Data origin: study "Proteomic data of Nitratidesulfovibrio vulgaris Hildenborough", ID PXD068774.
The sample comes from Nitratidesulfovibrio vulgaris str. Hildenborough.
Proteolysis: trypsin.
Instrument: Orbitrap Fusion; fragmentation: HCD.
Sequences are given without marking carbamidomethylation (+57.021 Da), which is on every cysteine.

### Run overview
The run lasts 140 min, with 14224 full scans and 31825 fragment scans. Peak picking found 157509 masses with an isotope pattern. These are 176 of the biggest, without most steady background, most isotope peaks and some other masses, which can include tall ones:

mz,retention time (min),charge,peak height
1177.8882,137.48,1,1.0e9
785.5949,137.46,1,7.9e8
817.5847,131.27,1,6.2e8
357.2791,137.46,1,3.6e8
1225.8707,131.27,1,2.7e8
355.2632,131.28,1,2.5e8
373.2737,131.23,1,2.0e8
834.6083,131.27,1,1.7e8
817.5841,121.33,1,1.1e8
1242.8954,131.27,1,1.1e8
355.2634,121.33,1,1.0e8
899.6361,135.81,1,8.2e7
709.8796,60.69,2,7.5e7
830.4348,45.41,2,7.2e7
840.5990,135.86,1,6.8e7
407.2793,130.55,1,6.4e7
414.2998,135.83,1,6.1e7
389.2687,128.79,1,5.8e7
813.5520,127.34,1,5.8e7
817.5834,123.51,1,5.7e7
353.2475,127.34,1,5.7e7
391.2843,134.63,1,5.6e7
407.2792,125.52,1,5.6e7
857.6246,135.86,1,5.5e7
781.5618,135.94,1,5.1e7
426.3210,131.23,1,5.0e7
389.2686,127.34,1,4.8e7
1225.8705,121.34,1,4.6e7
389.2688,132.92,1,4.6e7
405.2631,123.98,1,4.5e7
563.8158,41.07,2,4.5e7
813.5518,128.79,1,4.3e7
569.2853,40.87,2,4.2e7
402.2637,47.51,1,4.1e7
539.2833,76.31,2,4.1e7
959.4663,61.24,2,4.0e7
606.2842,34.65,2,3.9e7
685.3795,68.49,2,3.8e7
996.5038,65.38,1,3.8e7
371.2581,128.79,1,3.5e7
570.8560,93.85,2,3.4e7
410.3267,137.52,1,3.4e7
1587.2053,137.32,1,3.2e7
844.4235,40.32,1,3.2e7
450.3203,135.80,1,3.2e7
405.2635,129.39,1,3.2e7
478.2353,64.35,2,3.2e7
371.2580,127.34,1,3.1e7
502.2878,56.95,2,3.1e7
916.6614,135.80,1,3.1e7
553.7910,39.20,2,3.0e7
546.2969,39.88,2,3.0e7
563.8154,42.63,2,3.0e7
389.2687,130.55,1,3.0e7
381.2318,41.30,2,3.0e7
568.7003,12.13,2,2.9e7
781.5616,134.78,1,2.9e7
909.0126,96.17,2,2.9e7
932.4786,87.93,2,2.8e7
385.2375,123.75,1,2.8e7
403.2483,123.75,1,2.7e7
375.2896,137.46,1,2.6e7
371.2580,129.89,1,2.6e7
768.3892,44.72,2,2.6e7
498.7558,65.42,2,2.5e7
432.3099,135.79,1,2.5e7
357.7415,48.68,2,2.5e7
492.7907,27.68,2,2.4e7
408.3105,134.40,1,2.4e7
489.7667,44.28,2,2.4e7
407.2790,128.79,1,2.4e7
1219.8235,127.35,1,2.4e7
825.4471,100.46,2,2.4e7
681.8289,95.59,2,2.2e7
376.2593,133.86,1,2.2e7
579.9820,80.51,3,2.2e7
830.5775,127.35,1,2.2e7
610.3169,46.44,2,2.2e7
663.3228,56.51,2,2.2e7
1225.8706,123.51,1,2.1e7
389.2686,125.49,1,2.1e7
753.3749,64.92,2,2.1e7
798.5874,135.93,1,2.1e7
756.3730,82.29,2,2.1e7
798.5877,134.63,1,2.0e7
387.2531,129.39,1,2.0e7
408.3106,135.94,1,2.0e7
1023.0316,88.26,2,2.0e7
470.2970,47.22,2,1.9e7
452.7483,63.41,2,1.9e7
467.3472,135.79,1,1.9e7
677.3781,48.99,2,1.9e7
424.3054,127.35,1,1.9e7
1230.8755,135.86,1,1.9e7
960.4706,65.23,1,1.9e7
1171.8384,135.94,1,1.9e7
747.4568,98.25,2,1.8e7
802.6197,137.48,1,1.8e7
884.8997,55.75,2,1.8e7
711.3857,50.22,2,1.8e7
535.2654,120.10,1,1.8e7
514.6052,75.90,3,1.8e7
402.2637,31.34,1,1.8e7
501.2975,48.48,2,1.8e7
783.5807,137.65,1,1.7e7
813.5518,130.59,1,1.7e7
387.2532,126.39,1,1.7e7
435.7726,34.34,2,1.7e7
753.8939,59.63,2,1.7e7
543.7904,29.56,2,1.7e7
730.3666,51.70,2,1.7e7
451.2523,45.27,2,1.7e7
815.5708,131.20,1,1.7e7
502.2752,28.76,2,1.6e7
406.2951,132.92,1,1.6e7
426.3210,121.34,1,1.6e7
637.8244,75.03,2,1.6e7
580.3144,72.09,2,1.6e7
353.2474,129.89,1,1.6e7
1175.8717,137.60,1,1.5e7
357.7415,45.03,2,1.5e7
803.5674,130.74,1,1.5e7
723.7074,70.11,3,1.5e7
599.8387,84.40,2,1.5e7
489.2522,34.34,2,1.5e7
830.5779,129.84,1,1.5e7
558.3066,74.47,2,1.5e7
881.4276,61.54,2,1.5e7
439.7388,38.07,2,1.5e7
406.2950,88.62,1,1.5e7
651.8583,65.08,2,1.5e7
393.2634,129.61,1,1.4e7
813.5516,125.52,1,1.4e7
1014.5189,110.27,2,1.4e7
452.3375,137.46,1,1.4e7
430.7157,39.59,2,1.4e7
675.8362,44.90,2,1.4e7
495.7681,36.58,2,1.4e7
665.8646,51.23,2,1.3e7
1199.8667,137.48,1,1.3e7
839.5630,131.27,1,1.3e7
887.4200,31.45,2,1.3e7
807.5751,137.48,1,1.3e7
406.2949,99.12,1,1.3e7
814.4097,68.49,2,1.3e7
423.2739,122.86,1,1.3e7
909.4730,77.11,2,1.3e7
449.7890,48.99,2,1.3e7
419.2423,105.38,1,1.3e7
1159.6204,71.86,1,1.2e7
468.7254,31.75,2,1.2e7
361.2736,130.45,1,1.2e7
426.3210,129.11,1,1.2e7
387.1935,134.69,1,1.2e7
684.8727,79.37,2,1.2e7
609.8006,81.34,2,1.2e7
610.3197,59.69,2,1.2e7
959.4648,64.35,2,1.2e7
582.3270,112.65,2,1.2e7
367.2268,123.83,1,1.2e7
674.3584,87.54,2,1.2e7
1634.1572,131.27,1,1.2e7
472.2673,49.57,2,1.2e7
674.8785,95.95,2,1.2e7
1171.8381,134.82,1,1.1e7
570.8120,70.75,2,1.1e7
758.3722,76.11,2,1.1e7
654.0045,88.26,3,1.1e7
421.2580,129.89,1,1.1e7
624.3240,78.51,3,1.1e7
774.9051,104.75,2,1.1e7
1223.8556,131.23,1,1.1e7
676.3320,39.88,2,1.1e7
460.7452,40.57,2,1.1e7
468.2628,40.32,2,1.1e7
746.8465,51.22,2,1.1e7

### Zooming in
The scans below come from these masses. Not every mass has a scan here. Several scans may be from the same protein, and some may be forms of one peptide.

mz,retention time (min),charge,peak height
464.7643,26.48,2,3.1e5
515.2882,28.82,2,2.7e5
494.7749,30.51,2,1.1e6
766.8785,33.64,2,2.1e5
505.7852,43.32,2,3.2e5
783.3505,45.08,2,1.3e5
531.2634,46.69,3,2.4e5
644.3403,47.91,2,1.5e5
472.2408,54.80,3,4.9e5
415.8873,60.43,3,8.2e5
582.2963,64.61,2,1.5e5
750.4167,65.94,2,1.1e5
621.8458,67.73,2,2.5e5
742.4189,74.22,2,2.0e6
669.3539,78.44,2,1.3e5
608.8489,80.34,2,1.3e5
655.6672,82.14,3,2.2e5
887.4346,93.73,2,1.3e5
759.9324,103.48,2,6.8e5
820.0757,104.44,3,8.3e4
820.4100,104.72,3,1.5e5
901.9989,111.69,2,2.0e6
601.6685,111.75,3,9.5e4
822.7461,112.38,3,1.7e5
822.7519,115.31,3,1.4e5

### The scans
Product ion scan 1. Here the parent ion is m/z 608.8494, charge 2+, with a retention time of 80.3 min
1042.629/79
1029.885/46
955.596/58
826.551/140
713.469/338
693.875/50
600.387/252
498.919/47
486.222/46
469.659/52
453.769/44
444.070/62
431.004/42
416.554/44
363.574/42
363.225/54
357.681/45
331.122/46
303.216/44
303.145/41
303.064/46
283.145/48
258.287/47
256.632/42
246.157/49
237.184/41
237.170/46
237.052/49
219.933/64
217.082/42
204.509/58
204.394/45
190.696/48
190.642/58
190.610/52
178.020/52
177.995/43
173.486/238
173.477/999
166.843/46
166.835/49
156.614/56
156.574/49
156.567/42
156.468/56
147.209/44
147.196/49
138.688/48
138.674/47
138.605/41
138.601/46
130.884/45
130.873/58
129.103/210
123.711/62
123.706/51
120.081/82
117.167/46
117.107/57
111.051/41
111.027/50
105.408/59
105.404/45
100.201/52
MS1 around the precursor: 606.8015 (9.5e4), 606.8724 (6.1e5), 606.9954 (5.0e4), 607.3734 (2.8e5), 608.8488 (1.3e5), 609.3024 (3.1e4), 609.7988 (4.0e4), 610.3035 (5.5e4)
Possible identities:
1) SSSELLQLIAR (99%)
Marked peaks:
* 246.157 = y2+
* 486.222 = b5-H2O+
* 600.387 = y5+
* 713.469 = y6+
* 826.551 = y7+
* 955.596 = y8+
* 1042.629 = y9+

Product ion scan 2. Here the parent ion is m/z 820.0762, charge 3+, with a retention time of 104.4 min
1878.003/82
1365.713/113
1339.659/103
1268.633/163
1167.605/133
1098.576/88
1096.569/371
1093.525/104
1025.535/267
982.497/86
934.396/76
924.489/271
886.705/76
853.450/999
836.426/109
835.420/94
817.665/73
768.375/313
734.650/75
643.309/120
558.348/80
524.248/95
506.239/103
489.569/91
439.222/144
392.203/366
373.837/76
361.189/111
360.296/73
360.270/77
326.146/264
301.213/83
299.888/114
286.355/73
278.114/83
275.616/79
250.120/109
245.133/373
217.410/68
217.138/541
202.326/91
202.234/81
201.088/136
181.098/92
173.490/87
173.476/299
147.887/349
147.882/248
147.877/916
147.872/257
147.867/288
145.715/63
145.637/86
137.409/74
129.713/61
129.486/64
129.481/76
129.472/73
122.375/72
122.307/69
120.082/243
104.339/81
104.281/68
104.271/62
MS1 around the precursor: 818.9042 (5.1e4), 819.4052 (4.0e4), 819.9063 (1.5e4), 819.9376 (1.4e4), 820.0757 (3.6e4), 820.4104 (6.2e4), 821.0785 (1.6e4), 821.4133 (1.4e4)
Possible identities:
1) MIFVNYPNNPTAATAPLGFYEK (99%)
Marked peaks:
* 120.082 = imm(F)
* 217.138 = a2+
* 245.133 = b2+
* 250.120 = internal NY-CO
* 278.114 = internal NY
* 326.146 = internal PNN
* 361.189 = internal FVN
* 392.203 = b3+
* 439.222 = y3+
* 524.248 = internal PNNPT
* 643.309 = y5+
* 768.375 = b6+
* 836.426 = y7-NH3+
* 853.450 = y7+
* 924.489 = y8+
* 1025.535 = y9+
* 1093.525 = b9+
* 1096.569 = y10+
* 1167.605 = y11+
* 1365.713 = y13+

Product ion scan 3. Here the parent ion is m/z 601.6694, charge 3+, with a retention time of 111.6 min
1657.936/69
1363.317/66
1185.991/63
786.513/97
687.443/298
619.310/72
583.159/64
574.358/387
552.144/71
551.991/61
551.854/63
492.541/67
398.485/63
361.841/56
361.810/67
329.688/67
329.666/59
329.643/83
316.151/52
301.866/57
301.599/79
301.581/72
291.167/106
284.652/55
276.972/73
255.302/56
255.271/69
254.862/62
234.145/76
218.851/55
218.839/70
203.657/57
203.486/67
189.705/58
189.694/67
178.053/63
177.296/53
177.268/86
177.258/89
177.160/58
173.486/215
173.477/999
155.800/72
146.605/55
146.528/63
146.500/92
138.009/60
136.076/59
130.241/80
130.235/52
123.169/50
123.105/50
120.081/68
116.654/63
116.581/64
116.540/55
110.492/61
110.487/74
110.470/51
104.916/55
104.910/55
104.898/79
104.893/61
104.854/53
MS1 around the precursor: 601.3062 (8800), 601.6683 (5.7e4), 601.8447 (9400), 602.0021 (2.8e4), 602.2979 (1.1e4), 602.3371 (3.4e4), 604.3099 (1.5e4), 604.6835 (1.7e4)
Possible identities:
1) FGVSLDPATEVIGLIGSK (90%)
Marked peaks:
* 120.081 = imm(F)
* 234.145 = y2+
* 291.167 = y3+
* 574.358 = y6+
* 619.310 = b6+
* 687.443 = y7+
* 786.513 = y8+

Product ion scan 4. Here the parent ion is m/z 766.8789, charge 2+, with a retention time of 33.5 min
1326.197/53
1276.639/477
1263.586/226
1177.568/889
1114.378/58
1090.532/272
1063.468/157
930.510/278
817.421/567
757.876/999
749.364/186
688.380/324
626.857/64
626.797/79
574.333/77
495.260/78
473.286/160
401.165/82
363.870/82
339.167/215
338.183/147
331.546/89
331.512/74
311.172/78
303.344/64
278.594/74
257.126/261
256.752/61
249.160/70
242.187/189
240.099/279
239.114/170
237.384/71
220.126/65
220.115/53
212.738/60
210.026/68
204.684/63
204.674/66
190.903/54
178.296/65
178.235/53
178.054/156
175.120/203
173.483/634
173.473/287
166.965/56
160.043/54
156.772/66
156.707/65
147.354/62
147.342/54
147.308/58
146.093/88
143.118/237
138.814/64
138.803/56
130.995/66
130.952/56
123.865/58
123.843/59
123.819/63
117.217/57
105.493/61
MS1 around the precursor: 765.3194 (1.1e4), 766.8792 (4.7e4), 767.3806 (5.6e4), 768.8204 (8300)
Possible identities:
1) QQVSCLENTGAAVR (99%)
Marked peaks:
* 175.120 = y1+
* 239.114 = b2-H2O+
* 240.099 = b2-NH3+
* 257.126 = b2+
* 338.183 = b3-H2O+
* 339.167 = b3-NH3+
* 473.286 = y5+
* 574.333 = y6+
* 688.380 = y7+
* 757.876 = precursor-H2O++
* 817.421 = y8+
* 930.510 = y9+
* 1090.532 = y10+
* 1177.568 = y11+
* 1276.639 = y12+

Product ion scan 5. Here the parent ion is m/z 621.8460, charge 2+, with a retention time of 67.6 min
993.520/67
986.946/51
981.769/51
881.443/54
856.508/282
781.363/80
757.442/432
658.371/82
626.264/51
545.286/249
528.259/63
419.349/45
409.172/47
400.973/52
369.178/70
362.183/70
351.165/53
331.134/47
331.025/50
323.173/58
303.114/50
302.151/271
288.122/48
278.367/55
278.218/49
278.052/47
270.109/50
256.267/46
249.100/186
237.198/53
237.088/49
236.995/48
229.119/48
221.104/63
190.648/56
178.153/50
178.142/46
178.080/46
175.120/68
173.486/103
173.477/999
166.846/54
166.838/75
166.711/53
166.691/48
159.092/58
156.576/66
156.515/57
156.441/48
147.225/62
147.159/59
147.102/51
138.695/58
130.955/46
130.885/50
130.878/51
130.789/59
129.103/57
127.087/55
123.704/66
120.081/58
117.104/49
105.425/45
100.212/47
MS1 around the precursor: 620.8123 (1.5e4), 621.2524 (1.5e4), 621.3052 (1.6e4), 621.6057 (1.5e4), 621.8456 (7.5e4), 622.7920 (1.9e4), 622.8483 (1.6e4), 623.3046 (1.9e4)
Possible identities:
1) EASVVVLPSWR (99%)
Marked peaks:
* 159.092 = imm(W)
* 175.120 = y1+
* 270.109 = b3-H2O+
* 288.122 = b3+
* 369.178 = b4-H2O+
* 528.259 = y4-NH3+
* 545.286 = y4+
* 658.371 = y5+
* 757.442 = y6+
* 856.508 = y7+

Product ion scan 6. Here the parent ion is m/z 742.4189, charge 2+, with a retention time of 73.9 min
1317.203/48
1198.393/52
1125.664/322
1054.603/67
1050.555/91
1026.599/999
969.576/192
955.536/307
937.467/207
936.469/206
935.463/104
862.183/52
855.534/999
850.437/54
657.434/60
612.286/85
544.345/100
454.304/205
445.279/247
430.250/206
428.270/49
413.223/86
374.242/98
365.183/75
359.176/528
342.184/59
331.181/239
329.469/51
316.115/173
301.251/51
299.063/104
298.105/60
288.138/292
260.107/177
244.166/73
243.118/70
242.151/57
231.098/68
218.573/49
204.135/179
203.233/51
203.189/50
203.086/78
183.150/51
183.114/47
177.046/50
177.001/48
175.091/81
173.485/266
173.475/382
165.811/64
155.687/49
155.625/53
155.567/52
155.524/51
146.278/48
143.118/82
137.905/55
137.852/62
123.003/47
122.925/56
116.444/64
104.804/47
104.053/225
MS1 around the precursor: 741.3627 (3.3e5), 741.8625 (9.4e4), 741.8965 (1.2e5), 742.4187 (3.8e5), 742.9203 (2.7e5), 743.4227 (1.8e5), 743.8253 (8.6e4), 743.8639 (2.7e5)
Possible identities:
1) VGMAVGNPTLVAGLGK (99%)
Marked peaks:
* 104.053 = imm(M)
* 175.091 = internal MA-CO
* 203.086 = internal MA
* 204.135 = y2+
* 242.151 = internal AGL
* 260.107 = internal GMA
* 288.138 = b3+
* 331.181 = a4+
* 359.176 = b4+
* 374.242 = y4+
* 428.270 = y9++
* 445.279 = y5+
* 544.345 = y6+
* 612.286 = b7-NH3+
* 657.434 = y7+
* 855.534 = y9+
* 969.576 = y10+
* 1026.599 = y11+
* 1125.664 = y12+
Likely co-fragmented peptide: EGELVVELCPIPK (2+), giving y2+ 244.166, b3+ 316.115, y4+ 454.304, y8+ 955.536, y9+ 1054.603

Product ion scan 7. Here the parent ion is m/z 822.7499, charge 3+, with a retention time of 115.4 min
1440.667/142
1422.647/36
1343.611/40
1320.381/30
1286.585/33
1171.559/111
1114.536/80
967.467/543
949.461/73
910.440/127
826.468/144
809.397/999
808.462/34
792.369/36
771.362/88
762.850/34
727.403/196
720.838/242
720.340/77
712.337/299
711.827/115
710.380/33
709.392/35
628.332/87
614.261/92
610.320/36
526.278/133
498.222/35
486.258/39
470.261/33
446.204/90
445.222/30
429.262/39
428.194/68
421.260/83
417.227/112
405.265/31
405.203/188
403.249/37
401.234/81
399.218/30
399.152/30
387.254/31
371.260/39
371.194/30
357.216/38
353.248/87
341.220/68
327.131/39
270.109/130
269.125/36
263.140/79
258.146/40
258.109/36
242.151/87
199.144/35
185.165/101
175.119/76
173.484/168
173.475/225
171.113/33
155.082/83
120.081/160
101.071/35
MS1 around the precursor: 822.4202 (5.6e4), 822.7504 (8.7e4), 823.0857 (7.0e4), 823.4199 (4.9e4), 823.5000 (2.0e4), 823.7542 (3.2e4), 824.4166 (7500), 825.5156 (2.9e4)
Possible identities:
1) VLQETGVVVTPGN[+0.9840]GFGTPGEGFFR (99%)
Marked peaks:
* 101.071 = imm(Q)
* 120.081 = imm(F)
* 155.082 = internal PG
* 175.119 = y1+
* 185.165 = a2+
* 199.144 = internal VV
* 242.151 = internal LQ
* 258.109 = internal QE
* 258.146 = internal TGV
* 270.109 = internal PGN[+0.9840]
* 327.131 = internal PGN[+0.9840]G
* 341.220 = b3+
* 357.216 = internal TGVV
* 371.194 = internal LQE
* 405.203 = y7++
* 470.261 = b4+
* 526.278 = y4+
* 610.320 = b6-H2O+
* 628.332 = b6+
* 709.392 = b7-H2O+
* 710.380 = b7-NH3+
* 711.827 = y14-H2O++
* 712.337 = y6+
* 720.838 = y14++
* 727.403 = b7+
* 762.850 = y15-NH3++
* 771.362 = y15++
* 792.369 = y7-NH3+
* 808.462 = b8-H2O+
* 809.397 = y7+
* 826.468 = b8+
* 910.440 = y8+
* 949.461 = y9-H2O+
* 967.467 = y9+
* 1114.536 = y10+
* 1171.559 = y11+
* 1286.585 = y12+
* 1343.611 = y13+
* 1422.647 = y14-H2O+
* 1440.667 = y14+

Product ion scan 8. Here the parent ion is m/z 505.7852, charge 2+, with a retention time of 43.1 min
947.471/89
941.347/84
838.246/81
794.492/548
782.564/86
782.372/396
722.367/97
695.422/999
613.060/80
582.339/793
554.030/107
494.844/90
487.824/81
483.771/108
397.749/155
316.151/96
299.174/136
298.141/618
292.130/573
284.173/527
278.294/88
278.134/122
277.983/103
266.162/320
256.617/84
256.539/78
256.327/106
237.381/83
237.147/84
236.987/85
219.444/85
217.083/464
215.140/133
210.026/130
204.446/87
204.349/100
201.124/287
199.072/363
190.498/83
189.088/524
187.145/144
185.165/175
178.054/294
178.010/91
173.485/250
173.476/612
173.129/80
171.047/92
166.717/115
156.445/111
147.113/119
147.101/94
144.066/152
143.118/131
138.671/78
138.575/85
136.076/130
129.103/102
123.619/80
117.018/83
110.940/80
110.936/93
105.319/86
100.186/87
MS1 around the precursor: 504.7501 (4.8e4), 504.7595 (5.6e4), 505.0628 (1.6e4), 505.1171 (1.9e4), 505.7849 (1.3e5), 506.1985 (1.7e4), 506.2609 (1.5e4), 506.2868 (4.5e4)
Possible identities:
1) DTVINALHK (99%)
Marked peaks:
* 129.103 = y1-H2O+
* 147.113 = y1+
* 173.129 = internal TV-CO
* 189.088 = a2+
* 199.072 = b2-H2O+
* 201.124 = internal TV
* 217.083 = b2+
* 266.162 = y2-H2O+
* 284.173 = y2+
* 298.141 = b3-H2O+
* 299.174 = internal INA
* 316.151 = b3+
* 397.749 = y7++
* 582.339 = y5+
* 695.422 = y6+
* 794.492 = y7+

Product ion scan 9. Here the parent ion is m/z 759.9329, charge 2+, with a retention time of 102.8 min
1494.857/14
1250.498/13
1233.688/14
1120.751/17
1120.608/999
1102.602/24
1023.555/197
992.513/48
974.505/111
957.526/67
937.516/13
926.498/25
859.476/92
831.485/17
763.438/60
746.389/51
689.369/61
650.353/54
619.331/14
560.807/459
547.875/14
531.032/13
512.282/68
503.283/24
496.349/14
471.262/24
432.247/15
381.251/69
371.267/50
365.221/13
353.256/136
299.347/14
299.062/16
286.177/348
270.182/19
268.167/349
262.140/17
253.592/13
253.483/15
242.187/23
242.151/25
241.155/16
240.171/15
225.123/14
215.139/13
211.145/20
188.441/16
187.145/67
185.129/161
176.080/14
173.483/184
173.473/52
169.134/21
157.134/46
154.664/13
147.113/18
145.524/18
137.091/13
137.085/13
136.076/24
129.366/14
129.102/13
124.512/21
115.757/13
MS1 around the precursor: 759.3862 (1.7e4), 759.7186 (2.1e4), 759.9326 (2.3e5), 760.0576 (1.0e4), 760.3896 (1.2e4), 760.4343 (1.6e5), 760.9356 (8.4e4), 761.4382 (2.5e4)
Possible identities:
1) LATLPPYLFAGIDK (99%)
Marked peaks:
* 129.102 = y1-H2O+
* 136.076 = imm(Y)
* 147.113 = y1+
* 157.134 = a2+
* 185.129 = b2+
* 187.145 = internal TL-CO
* 211.145 = internal LP
* 215.139 = internal TL
* 242.151 = internal AGI
* 262.140 = y2+
* 268.167 = b3-H2O+
* 286.177 = b3+
* 381.251 = b4-H2O+
* 432.247 = y4+
* 471.262 = internal LPPY
* 503.283 = y5+
* 512.282 = y9++
* 560.807 = y10++
* 650.353 = y6+
* 689.369 = internal PPYLFA
* 763.438 = y7+
* 926.498 = y8+
* 1023.555 = y9+
* 1102.602 = y10-H2O+
* 1120.608 = y10+
* 1233.688 = y11+

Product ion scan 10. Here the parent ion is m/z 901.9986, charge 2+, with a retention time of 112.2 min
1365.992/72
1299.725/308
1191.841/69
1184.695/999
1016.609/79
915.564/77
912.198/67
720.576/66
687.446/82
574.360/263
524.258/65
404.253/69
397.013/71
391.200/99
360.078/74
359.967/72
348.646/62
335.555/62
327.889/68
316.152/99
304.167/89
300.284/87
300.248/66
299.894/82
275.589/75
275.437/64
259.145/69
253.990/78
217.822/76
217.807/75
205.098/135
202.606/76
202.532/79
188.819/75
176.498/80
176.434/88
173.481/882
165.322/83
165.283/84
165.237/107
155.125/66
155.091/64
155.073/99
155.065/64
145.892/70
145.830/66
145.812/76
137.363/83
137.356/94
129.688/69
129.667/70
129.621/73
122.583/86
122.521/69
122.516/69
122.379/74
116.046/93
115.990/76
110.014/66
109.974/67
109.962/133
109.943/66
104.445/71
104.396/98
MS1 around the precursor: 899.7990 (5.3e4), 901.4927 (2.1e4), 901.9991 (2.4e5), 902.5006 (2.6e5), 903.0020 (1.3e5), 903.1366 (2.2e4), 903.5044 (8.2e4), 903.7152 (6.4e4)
Possible identities:
1) FGVSLDPATEVIGLIGSK (99%)
Marked peaks:
* 205.098 = b2+
* 304.167 = b3+
* 316.152 = internal SLD
* 391.200 = b4+
* 404.253 = y4+
* 574.360 = y6+
* 687.446 = y7+
* 915.564 = y9+
* 1016.609 = y10+
* 1184.695 = y12+
* 1299.725 = y13+

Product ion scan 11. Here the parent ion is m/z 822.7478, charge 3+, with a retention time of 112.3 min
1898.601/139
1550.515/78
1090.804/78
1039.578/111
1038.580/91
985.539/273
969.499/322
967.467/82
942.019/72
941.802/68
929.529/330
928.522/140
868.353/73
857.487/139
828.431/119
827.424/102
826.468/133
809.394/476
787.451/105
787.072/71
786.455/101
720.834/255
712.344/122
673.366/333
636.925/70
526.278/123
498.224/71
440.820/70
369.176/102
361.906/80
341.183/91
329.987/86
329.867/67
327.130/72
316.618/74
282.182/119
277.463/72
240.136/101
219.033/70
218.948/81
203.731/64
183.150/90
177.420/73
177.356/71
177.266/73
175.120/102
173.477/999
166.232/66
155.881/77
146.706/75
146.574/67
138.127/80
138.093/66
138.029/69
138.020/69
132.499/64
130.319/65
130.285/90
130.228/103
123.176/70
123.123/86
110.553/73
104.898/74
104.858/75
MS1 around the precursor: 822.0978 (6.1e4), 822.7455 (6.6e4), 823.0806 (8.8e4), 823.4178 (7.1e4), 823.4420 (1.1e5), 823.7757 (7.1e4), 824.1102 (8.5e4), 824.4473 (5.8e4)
Same precursor as scan 7, but 3 min earlier. Shared peaks include scan 7's b8+, y1+, y4+, y6+, y7+, y9+ and y14++.
Possible identities:
1) VLQETGVVVTPGN[+0.9840]GFGTPGEGFFR (90%)
Marked peaks:
* 175.120 = y1+
* 526.278 = y4+
* 712.344 = y6+
* 720.834 = y14++
* 809.394 = y7+
* 826.468 = b8+
* 967.467 = y9+

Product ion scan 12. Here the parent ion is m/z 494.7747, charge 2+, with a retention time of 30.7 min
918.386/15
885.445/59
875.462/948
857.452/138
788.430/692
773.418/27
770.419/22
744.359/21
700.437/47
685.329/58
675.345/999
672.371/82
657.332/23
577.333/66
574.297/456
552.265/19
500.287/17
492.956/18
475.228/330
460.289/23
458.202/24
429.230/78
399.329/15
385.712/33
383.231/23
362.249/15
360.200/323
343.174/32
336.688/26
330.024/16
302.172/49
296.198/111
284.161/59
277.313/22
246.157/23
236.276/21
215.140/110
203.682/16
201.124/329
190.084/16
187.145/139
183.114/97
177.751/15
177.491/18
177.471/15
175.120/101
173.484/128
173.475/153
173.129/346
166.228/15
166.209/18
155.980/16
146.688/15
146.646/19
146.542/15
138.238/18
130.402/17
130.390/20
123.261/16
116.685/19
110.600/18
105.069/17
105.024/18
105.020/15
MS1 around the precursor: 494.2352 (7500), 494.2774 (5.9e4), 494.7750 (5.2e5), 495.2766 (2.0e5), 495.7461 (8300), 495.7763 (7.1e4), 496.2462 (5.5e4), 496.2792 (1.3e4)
Possible identities:
1) ISLTVDNAR (99%)
Marked peaks:
* 173.129 = a2+
* 175.120 = y1+
* 183.114 = b2-H2O+
* 187.145 = internal LT-CO
* 201.124 = b2+
* 215.140 = internal LT
* 246.157 = y2+
* 284.161 = internal SLT-H2O
* 296.198 = b3-H2O+
* 302.172 = internal SLT
* 343.174 = y3-NH3+
* 360.200 = y3+
* 385.712 = y7-H2O++
* 429.230 = y8-H2O++
* 458.202 = y4-NH3+
* 475.228 = y4+
* 574.297 = y5+
* 657.332 = y6-H2O+
* 675.345 = y6+
* 770.419 = y7-H2O+
* 788.430 = y7+
* 857.452 = y8-H2O+
* 875.462 = y8+

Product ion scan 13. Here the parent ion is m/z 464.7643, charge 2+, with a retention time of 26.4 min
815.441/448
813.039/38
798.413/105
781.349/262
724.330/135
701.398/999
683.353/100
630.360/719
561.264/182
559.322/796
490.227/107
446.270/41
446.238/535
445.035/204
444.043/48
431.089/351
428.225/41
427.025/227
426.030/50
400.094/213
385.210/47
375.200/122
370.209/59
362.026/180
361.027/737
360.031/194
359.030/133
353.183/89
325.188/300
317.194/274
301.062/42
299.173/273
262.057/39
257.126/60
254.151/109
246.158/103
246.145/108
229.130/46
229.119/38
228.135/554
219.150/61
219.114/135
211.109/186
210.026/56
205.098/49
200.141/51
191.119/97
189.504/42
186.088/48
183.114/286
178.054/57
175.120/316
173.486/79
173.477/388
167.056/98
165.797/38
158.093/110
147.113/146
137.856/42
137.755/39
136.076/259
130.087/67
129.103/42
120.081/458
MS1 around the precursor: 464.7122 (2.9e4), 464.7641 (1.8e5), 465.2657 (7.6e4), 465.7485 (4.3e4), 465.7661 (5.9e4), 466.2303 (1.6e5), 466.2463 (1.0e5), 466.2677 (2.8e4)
Possible identities:
1) NSVRPEVK (30%)
2) anything else (70%)
Marked peaks:
* 129.103 = y1-H2O+
* 130.087 = y1-NH3+
* 147.113 = y1+
* 229.130 = b4++
* 683.353 = b6+
Likely co-fragmented peptide: FGYADEAR (2+), giving y1+ 175.120, b2+ 205.098, y2+ 246.158, y3+ 375.200, y4+ 490.227, y5+ 561.264, y6+ 724.330, y7+ 781.349

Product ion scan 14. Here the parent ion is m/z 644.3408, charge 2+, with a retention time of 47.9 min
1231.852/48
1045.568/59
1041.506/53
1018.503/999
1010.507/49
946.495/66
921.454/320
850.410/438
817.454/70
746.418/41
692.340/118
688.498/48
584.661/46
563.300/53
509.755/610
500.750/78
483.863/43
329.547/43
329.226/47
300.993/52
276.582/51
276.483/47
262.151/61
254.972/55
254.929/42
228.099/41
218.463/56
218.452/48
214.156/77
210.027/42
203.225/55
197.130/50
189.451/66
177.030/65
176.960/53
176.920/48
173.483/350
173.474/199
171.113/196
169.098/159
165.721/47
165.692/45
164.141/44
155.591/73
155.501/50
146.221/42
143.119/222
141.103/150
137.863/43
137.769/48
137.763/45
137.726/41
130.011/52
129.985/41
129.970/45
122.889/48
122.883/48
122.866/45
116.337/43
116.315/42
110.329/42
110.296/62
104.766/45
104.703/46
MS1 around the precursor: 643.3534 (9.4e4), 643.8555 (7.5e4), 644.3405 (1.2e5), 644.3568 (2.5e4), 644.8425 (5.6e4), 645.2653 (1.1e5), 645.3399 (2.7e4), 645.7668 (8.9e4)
Possible identities:
1) GIVPAGTEVAMSR (99%)
Marked peaks:
* 141.103 = internal PA-CO
* 143.119 = a2+
* 169.098 = internal PA
* 171.113 = b2+
* 197.130 = internal VP
* 262.151 = y2+
* 500.750 = y10-H2O++
* 509.755 = y10++
* 563.300 = y5+
* 692.340 = y6+
* 850.410 = y8+
* 921.454 = y9+
* 1018.503 = y10+

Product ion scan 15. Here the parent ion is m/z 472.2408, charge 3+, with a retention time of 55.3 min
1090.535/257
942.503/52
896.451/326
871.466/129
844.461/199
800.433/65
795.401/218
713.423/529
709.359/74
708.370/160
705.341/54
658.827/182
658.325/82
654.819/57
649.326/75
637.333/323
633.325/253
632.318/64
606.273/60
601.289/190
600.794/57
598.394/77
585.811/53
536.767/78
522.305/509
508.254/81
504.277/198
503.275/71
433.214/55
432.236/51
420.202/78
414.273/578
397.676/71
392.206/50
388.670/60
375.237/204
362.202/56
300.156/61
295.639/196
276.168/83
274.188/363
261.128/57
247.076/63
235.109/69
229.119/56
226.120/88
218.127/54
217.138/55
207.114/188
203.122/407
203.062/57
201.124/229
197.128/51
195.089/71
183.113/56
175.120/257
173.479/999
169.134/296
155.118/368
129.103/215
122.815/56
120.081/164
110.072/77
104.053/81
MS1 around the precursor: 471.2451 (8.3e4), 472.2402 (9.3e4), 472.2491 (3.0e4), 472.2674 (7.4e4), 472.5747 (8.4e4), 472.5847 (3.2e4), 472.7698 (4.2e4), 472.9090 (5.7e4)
Possible identities:
1) VPQGHTSADFVTR (99%)
Marked peaks:
* 110.072 = imm(H)
* 120.081 = imm(F)
* 169.134 = a2+
* 175.120 = y1+
* 197.128 = b2+
* 276.168 = y2+
* 375.237 = y3+
* 420.202 = internal PQGH
* 508.254 = y9-H2O++
* 522.305 = y4+
* 536.767 = y10-H2O++
* 600.794 = y11-H2O++
* 601.289 = y11-NH3++
* 637.333 = y5+
* 649.326 = y12-H2O++
* 658.325 = y12++
* 708.370 = y6+
* 795.401 = y7+
* 896.451 = y8+
* 1090.535 = y10+

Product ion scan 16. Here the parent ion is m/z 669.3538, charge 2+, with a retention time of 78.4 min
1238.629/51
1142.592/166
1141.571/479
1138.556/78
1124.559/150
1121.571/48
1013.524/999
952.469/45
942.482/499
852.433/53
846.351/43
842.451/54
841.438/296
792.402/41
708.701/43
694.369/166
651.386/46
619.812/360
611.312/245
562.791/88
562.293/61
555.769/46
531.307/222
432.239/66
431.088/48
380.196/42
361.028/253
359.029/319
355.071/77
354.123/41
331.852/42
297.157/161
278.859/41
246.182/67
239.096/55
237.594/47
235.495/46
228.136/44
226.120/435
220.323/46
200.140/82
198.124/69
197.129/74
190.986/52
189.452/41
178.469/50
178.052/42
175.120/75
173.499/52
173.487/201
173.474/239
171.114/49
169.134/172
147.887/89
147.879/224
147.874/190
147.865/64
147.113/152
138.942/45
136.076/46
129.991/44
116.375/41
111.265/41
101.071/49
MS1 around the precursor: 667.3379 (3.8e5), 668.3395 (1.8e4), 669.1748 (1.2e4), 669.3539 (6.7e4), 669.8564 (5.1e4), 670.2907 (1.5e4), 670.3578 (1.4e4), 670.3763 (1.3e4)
Possible identities:
1) VPQATFYVWAR (99%)
Marked peaks:
* 101.071 = imm(Q)
* 136.076 = imm(Y)
* 169.134 = a2+
* 175.120 = y1+
* 197.129 = b2+
* 198.124 = internal PQ-CO
* 226.120 = internal PQ
* 297.157 = internal PQA
* 432.239 = y3+
* 531.307 = y4+
* 562.293 = y9-H2O++
* 562.791 = y9-NH3++
* 611.312 = y10-NH3++
* 619.812 = y10++
* 694.369 = y5+
* 841.438 = y6+
* 942.482 = y7+
* 1013.524 = y8+
* 1124.559 = y9-NH3+
* 1141.571 = y9+
* 1238.629 = y10+

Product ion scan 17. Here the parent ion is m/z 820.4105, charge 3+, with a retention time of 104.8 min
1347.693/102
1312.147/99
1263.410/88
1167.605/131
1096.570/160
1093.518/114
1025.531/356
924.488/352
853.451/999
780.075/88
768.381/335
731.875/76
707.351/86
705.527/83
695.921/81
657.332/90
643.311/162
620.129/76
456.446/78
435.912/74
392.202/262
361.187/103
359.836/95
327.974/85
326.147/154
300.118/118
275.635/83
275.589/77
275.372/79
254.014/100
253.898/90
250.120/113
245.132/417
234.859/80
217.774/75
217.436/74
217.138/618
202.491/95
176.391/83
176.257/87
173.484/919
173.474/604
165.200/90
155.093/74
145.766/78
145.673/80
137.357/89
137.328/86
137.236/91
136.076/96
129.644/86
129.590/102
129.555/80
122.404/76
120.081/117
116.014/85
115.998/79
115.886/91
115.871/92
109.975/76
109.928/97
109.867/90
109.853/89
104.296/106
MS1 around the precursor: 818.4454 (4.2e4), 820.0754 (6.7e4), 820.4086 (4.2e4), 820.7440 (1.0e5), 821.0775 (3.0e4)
Possible identities:
1) MIFVNYPNNPTAATAPLGFYEK via the M+1 peak (90%)
Marked peaks:
* 120.081 = imm(F)
* 136.076 = imm(Y)
* 217.138 = a2+
* 245.132 = b2+
* 326.147 = internal PNN
* 361.187 = internal FVN
* 392.202 = b3+
* 643.311 = y5+
* 731.875 = y14-NH3++
* 768.381 = b6+
* 853.451 = y7+
* 924.488 = y8+
* 1025.531 = y9+
* 1093.518 = b9+
* 1096.570 = y10+
* 1167.605 = y11+
* 1347.693 = y13-H2O+

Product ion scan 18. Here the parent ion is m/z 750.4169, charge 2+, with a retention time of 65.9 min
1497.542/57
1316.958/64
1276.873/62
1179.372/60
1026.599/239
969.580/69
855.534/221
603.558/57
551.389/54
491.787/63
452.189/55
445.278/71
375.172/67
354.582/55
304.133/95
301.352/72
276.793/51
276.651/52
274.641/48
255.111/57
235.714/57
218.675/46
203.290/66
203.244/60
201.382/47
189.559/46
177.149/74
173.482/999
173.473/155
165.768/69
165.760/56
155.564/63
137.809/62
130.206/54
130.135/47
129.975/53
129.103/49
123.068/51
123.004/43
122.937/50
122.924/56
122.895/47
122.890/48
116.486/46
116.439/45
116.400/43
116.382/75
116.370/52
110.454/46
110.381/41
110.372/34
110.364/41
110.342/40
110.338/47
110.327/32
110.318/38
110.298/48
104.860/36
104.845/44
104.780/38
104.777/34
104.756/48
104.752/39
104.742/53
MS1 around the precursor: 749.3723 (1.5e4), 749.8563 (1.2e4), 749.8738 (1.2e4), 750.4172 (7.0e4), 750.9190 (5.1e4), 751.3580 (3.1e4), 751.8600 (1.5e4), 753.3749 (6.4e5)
Compared with scan 6, the neutral mass is about 16.00 Da heavier. Shared peaks include scan 6's y5+, y9+, y10+ and y11+. Shifted by that mass: scan 6's b3+ to 304.133, b4+ to 375.172.
Possible identities:
1) VGM[+15.9949]AVGNPTLVAGLGK (90%)
Marked peaks:
* 129.103 = a2+
* 304.133 = b3+
* 375.172 = b4+
* 445.278 = y5+
* 855.534 = y9+
* 969.580 = y10+
* 1026.599 = y11+

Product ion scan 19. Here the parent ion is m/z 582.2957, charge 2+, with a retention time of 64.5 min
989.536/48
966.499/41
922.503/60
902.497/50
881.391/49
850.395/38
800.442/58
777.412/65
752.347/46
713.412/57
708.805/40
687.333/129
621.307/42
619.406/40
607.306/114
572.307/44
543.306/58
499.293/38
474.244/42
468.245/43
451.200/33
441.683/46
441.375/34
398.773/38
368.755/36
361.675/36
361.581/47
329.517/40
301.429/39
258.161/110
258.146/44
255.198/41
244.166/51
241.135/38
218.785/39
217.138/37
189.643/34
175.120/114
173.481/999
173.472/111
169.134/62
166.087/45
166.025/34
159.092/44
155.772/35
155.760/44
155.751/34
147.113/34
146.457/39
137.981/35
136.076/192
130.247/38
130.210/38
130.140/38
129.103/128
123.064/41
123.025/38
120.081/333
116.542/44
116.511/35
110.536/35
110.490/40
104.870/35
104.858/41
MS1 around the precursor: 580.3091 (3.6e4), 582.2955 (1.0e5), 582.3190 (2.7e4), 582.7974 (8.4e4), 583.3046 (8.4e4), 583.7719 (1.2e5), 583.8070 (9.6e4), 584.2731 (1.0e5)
Possible identities: not identified

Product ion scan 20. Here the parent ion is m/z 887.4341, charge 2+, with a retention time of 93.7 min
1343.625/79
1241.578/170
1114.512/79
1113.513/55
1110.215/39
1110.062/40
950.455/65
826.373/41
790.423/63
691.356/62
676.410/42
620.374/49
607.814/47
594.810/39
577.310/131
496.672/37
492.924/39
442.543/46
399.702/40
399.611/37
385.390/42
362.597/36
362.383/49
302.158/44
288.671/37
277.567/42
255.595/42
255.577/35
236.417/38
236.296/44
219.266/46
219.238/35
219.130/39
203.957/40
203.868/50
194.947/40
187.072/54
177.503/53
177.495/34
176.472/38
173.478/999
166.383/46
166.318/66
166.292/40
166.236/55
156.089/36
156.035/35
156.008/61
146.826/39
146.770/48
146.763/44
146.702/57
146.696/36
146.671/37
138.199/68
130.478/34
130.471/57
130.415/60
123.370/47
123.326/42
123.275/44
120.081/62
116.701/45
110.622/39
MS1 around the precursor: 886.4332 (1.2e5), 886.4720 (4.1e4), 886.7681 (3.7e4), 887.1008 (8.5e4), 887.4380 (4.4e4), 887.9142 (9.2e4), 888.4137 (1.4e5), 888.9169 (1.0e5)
Possible identities: unidentified
A peptide near this m/z would explain some peaks: EGVFTGAYCVNPFTGR (2+), giving b2+ 187.072, y5+ 577.310, y6+ 691.356, y7+ 790.423, y8+ 950.455, y9+ 1113.513, y11+ 1241.578

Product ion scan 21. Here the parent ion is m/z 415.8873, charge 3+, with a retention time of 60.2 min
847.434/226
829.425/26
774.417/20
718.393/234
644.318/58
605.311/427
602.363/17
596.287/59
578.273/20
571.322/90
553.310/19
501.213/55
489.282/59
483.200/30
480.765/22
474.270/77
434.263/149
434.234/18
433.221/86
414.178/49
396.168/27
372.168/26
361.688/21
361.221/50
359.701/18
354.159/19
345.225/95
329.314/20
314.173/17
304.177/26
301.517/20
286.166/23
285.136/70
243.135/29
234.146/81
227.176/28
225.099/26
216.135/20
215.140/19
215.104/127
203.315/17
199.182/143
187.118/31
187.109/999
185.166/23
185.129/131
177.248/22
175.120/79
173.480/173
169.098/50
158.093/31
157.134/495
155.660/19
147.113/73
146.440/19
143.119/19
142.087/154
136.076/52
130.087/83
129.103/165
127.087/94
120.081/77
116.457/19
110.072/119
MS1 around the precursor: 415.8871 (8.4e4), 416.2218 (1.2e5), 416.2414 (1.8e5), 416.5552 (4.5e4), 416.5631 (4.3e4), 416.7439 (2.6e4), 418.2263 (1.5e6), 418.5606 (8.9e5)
Possible identities:
1) DVAIEFHSLSK (99%)
Marked peaks:
* 110.072 = imm(H)
* 120.081 = imm(F)
* 129.103 = y1-H2O+
* 130.087 = y1-NH3+
* 147.113 = y1+
* 157.134 = internal AI-CO
* 185.129 = internal AI
* 187.109 = a2+
* 215.104 = b2+
* 215.140 = internal IE-CO
* 216.135 = y2-H2O+
* 225.099 = internal HS
* 234.146 = y2+
* 243.135 = internal IE
* 285.136 = internal FH
* 286.166 = y5++
* 314.173 = internal AIE
* 354.159 = internal FHS-H2O
* 359.701 = y6++
* 372.168 = internal FHS
* 396.168 = internal EFH-H2O
* 414.178 = internal EFH
* 434.263 = y4+
* 480.765 = y8++
* 501.213 = internal EFHS
* 553.310 = y5-H2O+
* 571.322 = y5+
* 718.393 = y6+
* 829.425 = y7-H2O+
* 847.434 = y7+

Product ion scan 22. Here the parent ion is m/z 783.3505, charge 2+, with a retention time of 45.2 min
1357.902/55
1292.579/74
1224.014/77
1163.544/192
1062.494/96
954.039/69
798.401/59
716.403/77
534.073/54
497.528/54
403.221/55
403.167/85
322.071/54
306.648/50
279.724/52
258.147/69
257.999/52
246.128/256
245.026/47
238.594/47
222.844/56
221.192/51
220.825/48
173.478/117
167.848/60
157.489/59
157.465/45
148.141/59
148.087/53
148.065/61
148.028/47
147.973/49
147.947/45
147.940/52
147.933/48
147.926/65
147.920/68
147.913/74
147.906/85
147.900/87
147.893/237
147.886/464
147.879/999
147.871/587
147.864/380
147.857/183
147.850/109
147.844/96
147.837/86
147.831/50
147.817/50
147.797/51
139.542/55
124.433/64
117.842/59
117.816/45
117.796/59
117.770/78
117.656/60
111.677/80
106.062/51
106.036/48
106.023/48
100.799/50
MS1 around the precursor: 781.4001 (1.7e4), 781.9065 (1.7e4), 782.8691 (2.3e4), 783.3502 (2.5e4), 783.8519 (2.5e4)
Possible identities:
1) CLETGECVEAIER (90%)
Marked peaks:
* 246.128 = a2+
* 403.167 = b3+
* 716.403 = y6+
* 1062.494 = y9+
* 1163.544 = y10+
* 1292.579 = y11+

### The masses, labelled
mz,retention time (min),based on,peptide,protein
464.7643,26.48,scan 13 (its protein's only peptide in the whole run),NSVRPEVK (only a guess),"Probable membrane transporter protein (Q726Z8), if the peptide is right (rests on one peptide)"
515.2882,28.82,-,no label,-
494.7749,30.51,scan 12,ISLTVDNAR,dapL
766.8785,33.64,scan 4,QQVSCLENTGAAVR,Methyl-accepting chemotaxis protein (Q72AV6)
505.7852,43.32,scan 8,DTVINALHK,dapL
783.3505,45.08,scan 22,CLETGECVEAIER,Methyl-accepting chemotaxis protein (Q72AV6)
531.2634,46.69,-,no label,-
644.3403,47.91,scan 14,GIVPAGTEVAMSR,"Glycosyl transferase, group 1 family protein (Q72F86)"
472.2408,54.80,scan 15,VPQGHTSADFVTR,dapL
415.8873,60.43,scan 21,DVAIEFHSLSK,dapL
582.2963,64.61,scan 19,no label,-
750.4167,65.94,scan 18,VGM[+15.9949]AVGNPTLVAGLGK,dapL
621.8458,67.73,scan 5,EASVVVLPSWR,"Glycosyl transferase, group 1 family protein (Q72F86)"
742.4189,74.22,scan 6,VGMAVGNPTLVAGLGK,dapL
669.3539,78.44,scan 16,VPQATFYVWAR,dapL
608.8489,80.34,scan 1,SSSELLQLIAR,Methyl-accepting chemotaxis protein (Q72AV6)
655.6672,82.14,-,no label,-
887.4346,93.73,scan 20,no label,-
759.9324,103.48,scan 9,LATLPPYLFAGIDK,dapL
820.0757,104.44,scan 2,MIFVNYPNNPTAATAPLGFYEK,dapL
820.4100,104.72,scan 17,MIFVNYPNNPTAATAPLGFYEK via the M+1 peak,dapL
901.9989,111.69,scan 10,FGVSLDPATEVIGLIGSK,dapL
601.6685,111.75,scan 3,FGVSLDPATEVIGLIGSK,dapL
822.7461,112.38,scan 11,VLQETGVVVTPGN[+0.9840]GFGTPGEGFFR,dapL
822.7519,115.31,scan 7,VLQETGVVVTPGN[+0.9840]GFGTPGEGFFR,dapL

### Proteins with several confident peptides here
- Scans 1, 4 and 22: 3 peptides of Methyl-accepting chemotaxis protein (DVU_1884, Q72AV6). These scans cover residues 453-465, 552-565 and 787-797 of its 800 residues.
- Scans 2, 3, 6, 7, 8, 9, 10, 11, 12, 15, 16, 17, 18 and 21: 10 peptides of LL-diaminopimelate aminotransferase (dapL, Q72BI1). These scans cover residues 10-23, 88-105, 171-192, 232-242, 251-266, 306-314 and 321-377 of its 388 residues.
- Scans 5 and 14: 2 peptides of Glycosyl transferase, group 1 family protein (DVU_0328, Q72F86). These scans cover residues 164-176 and 270-280 of its 381 residues.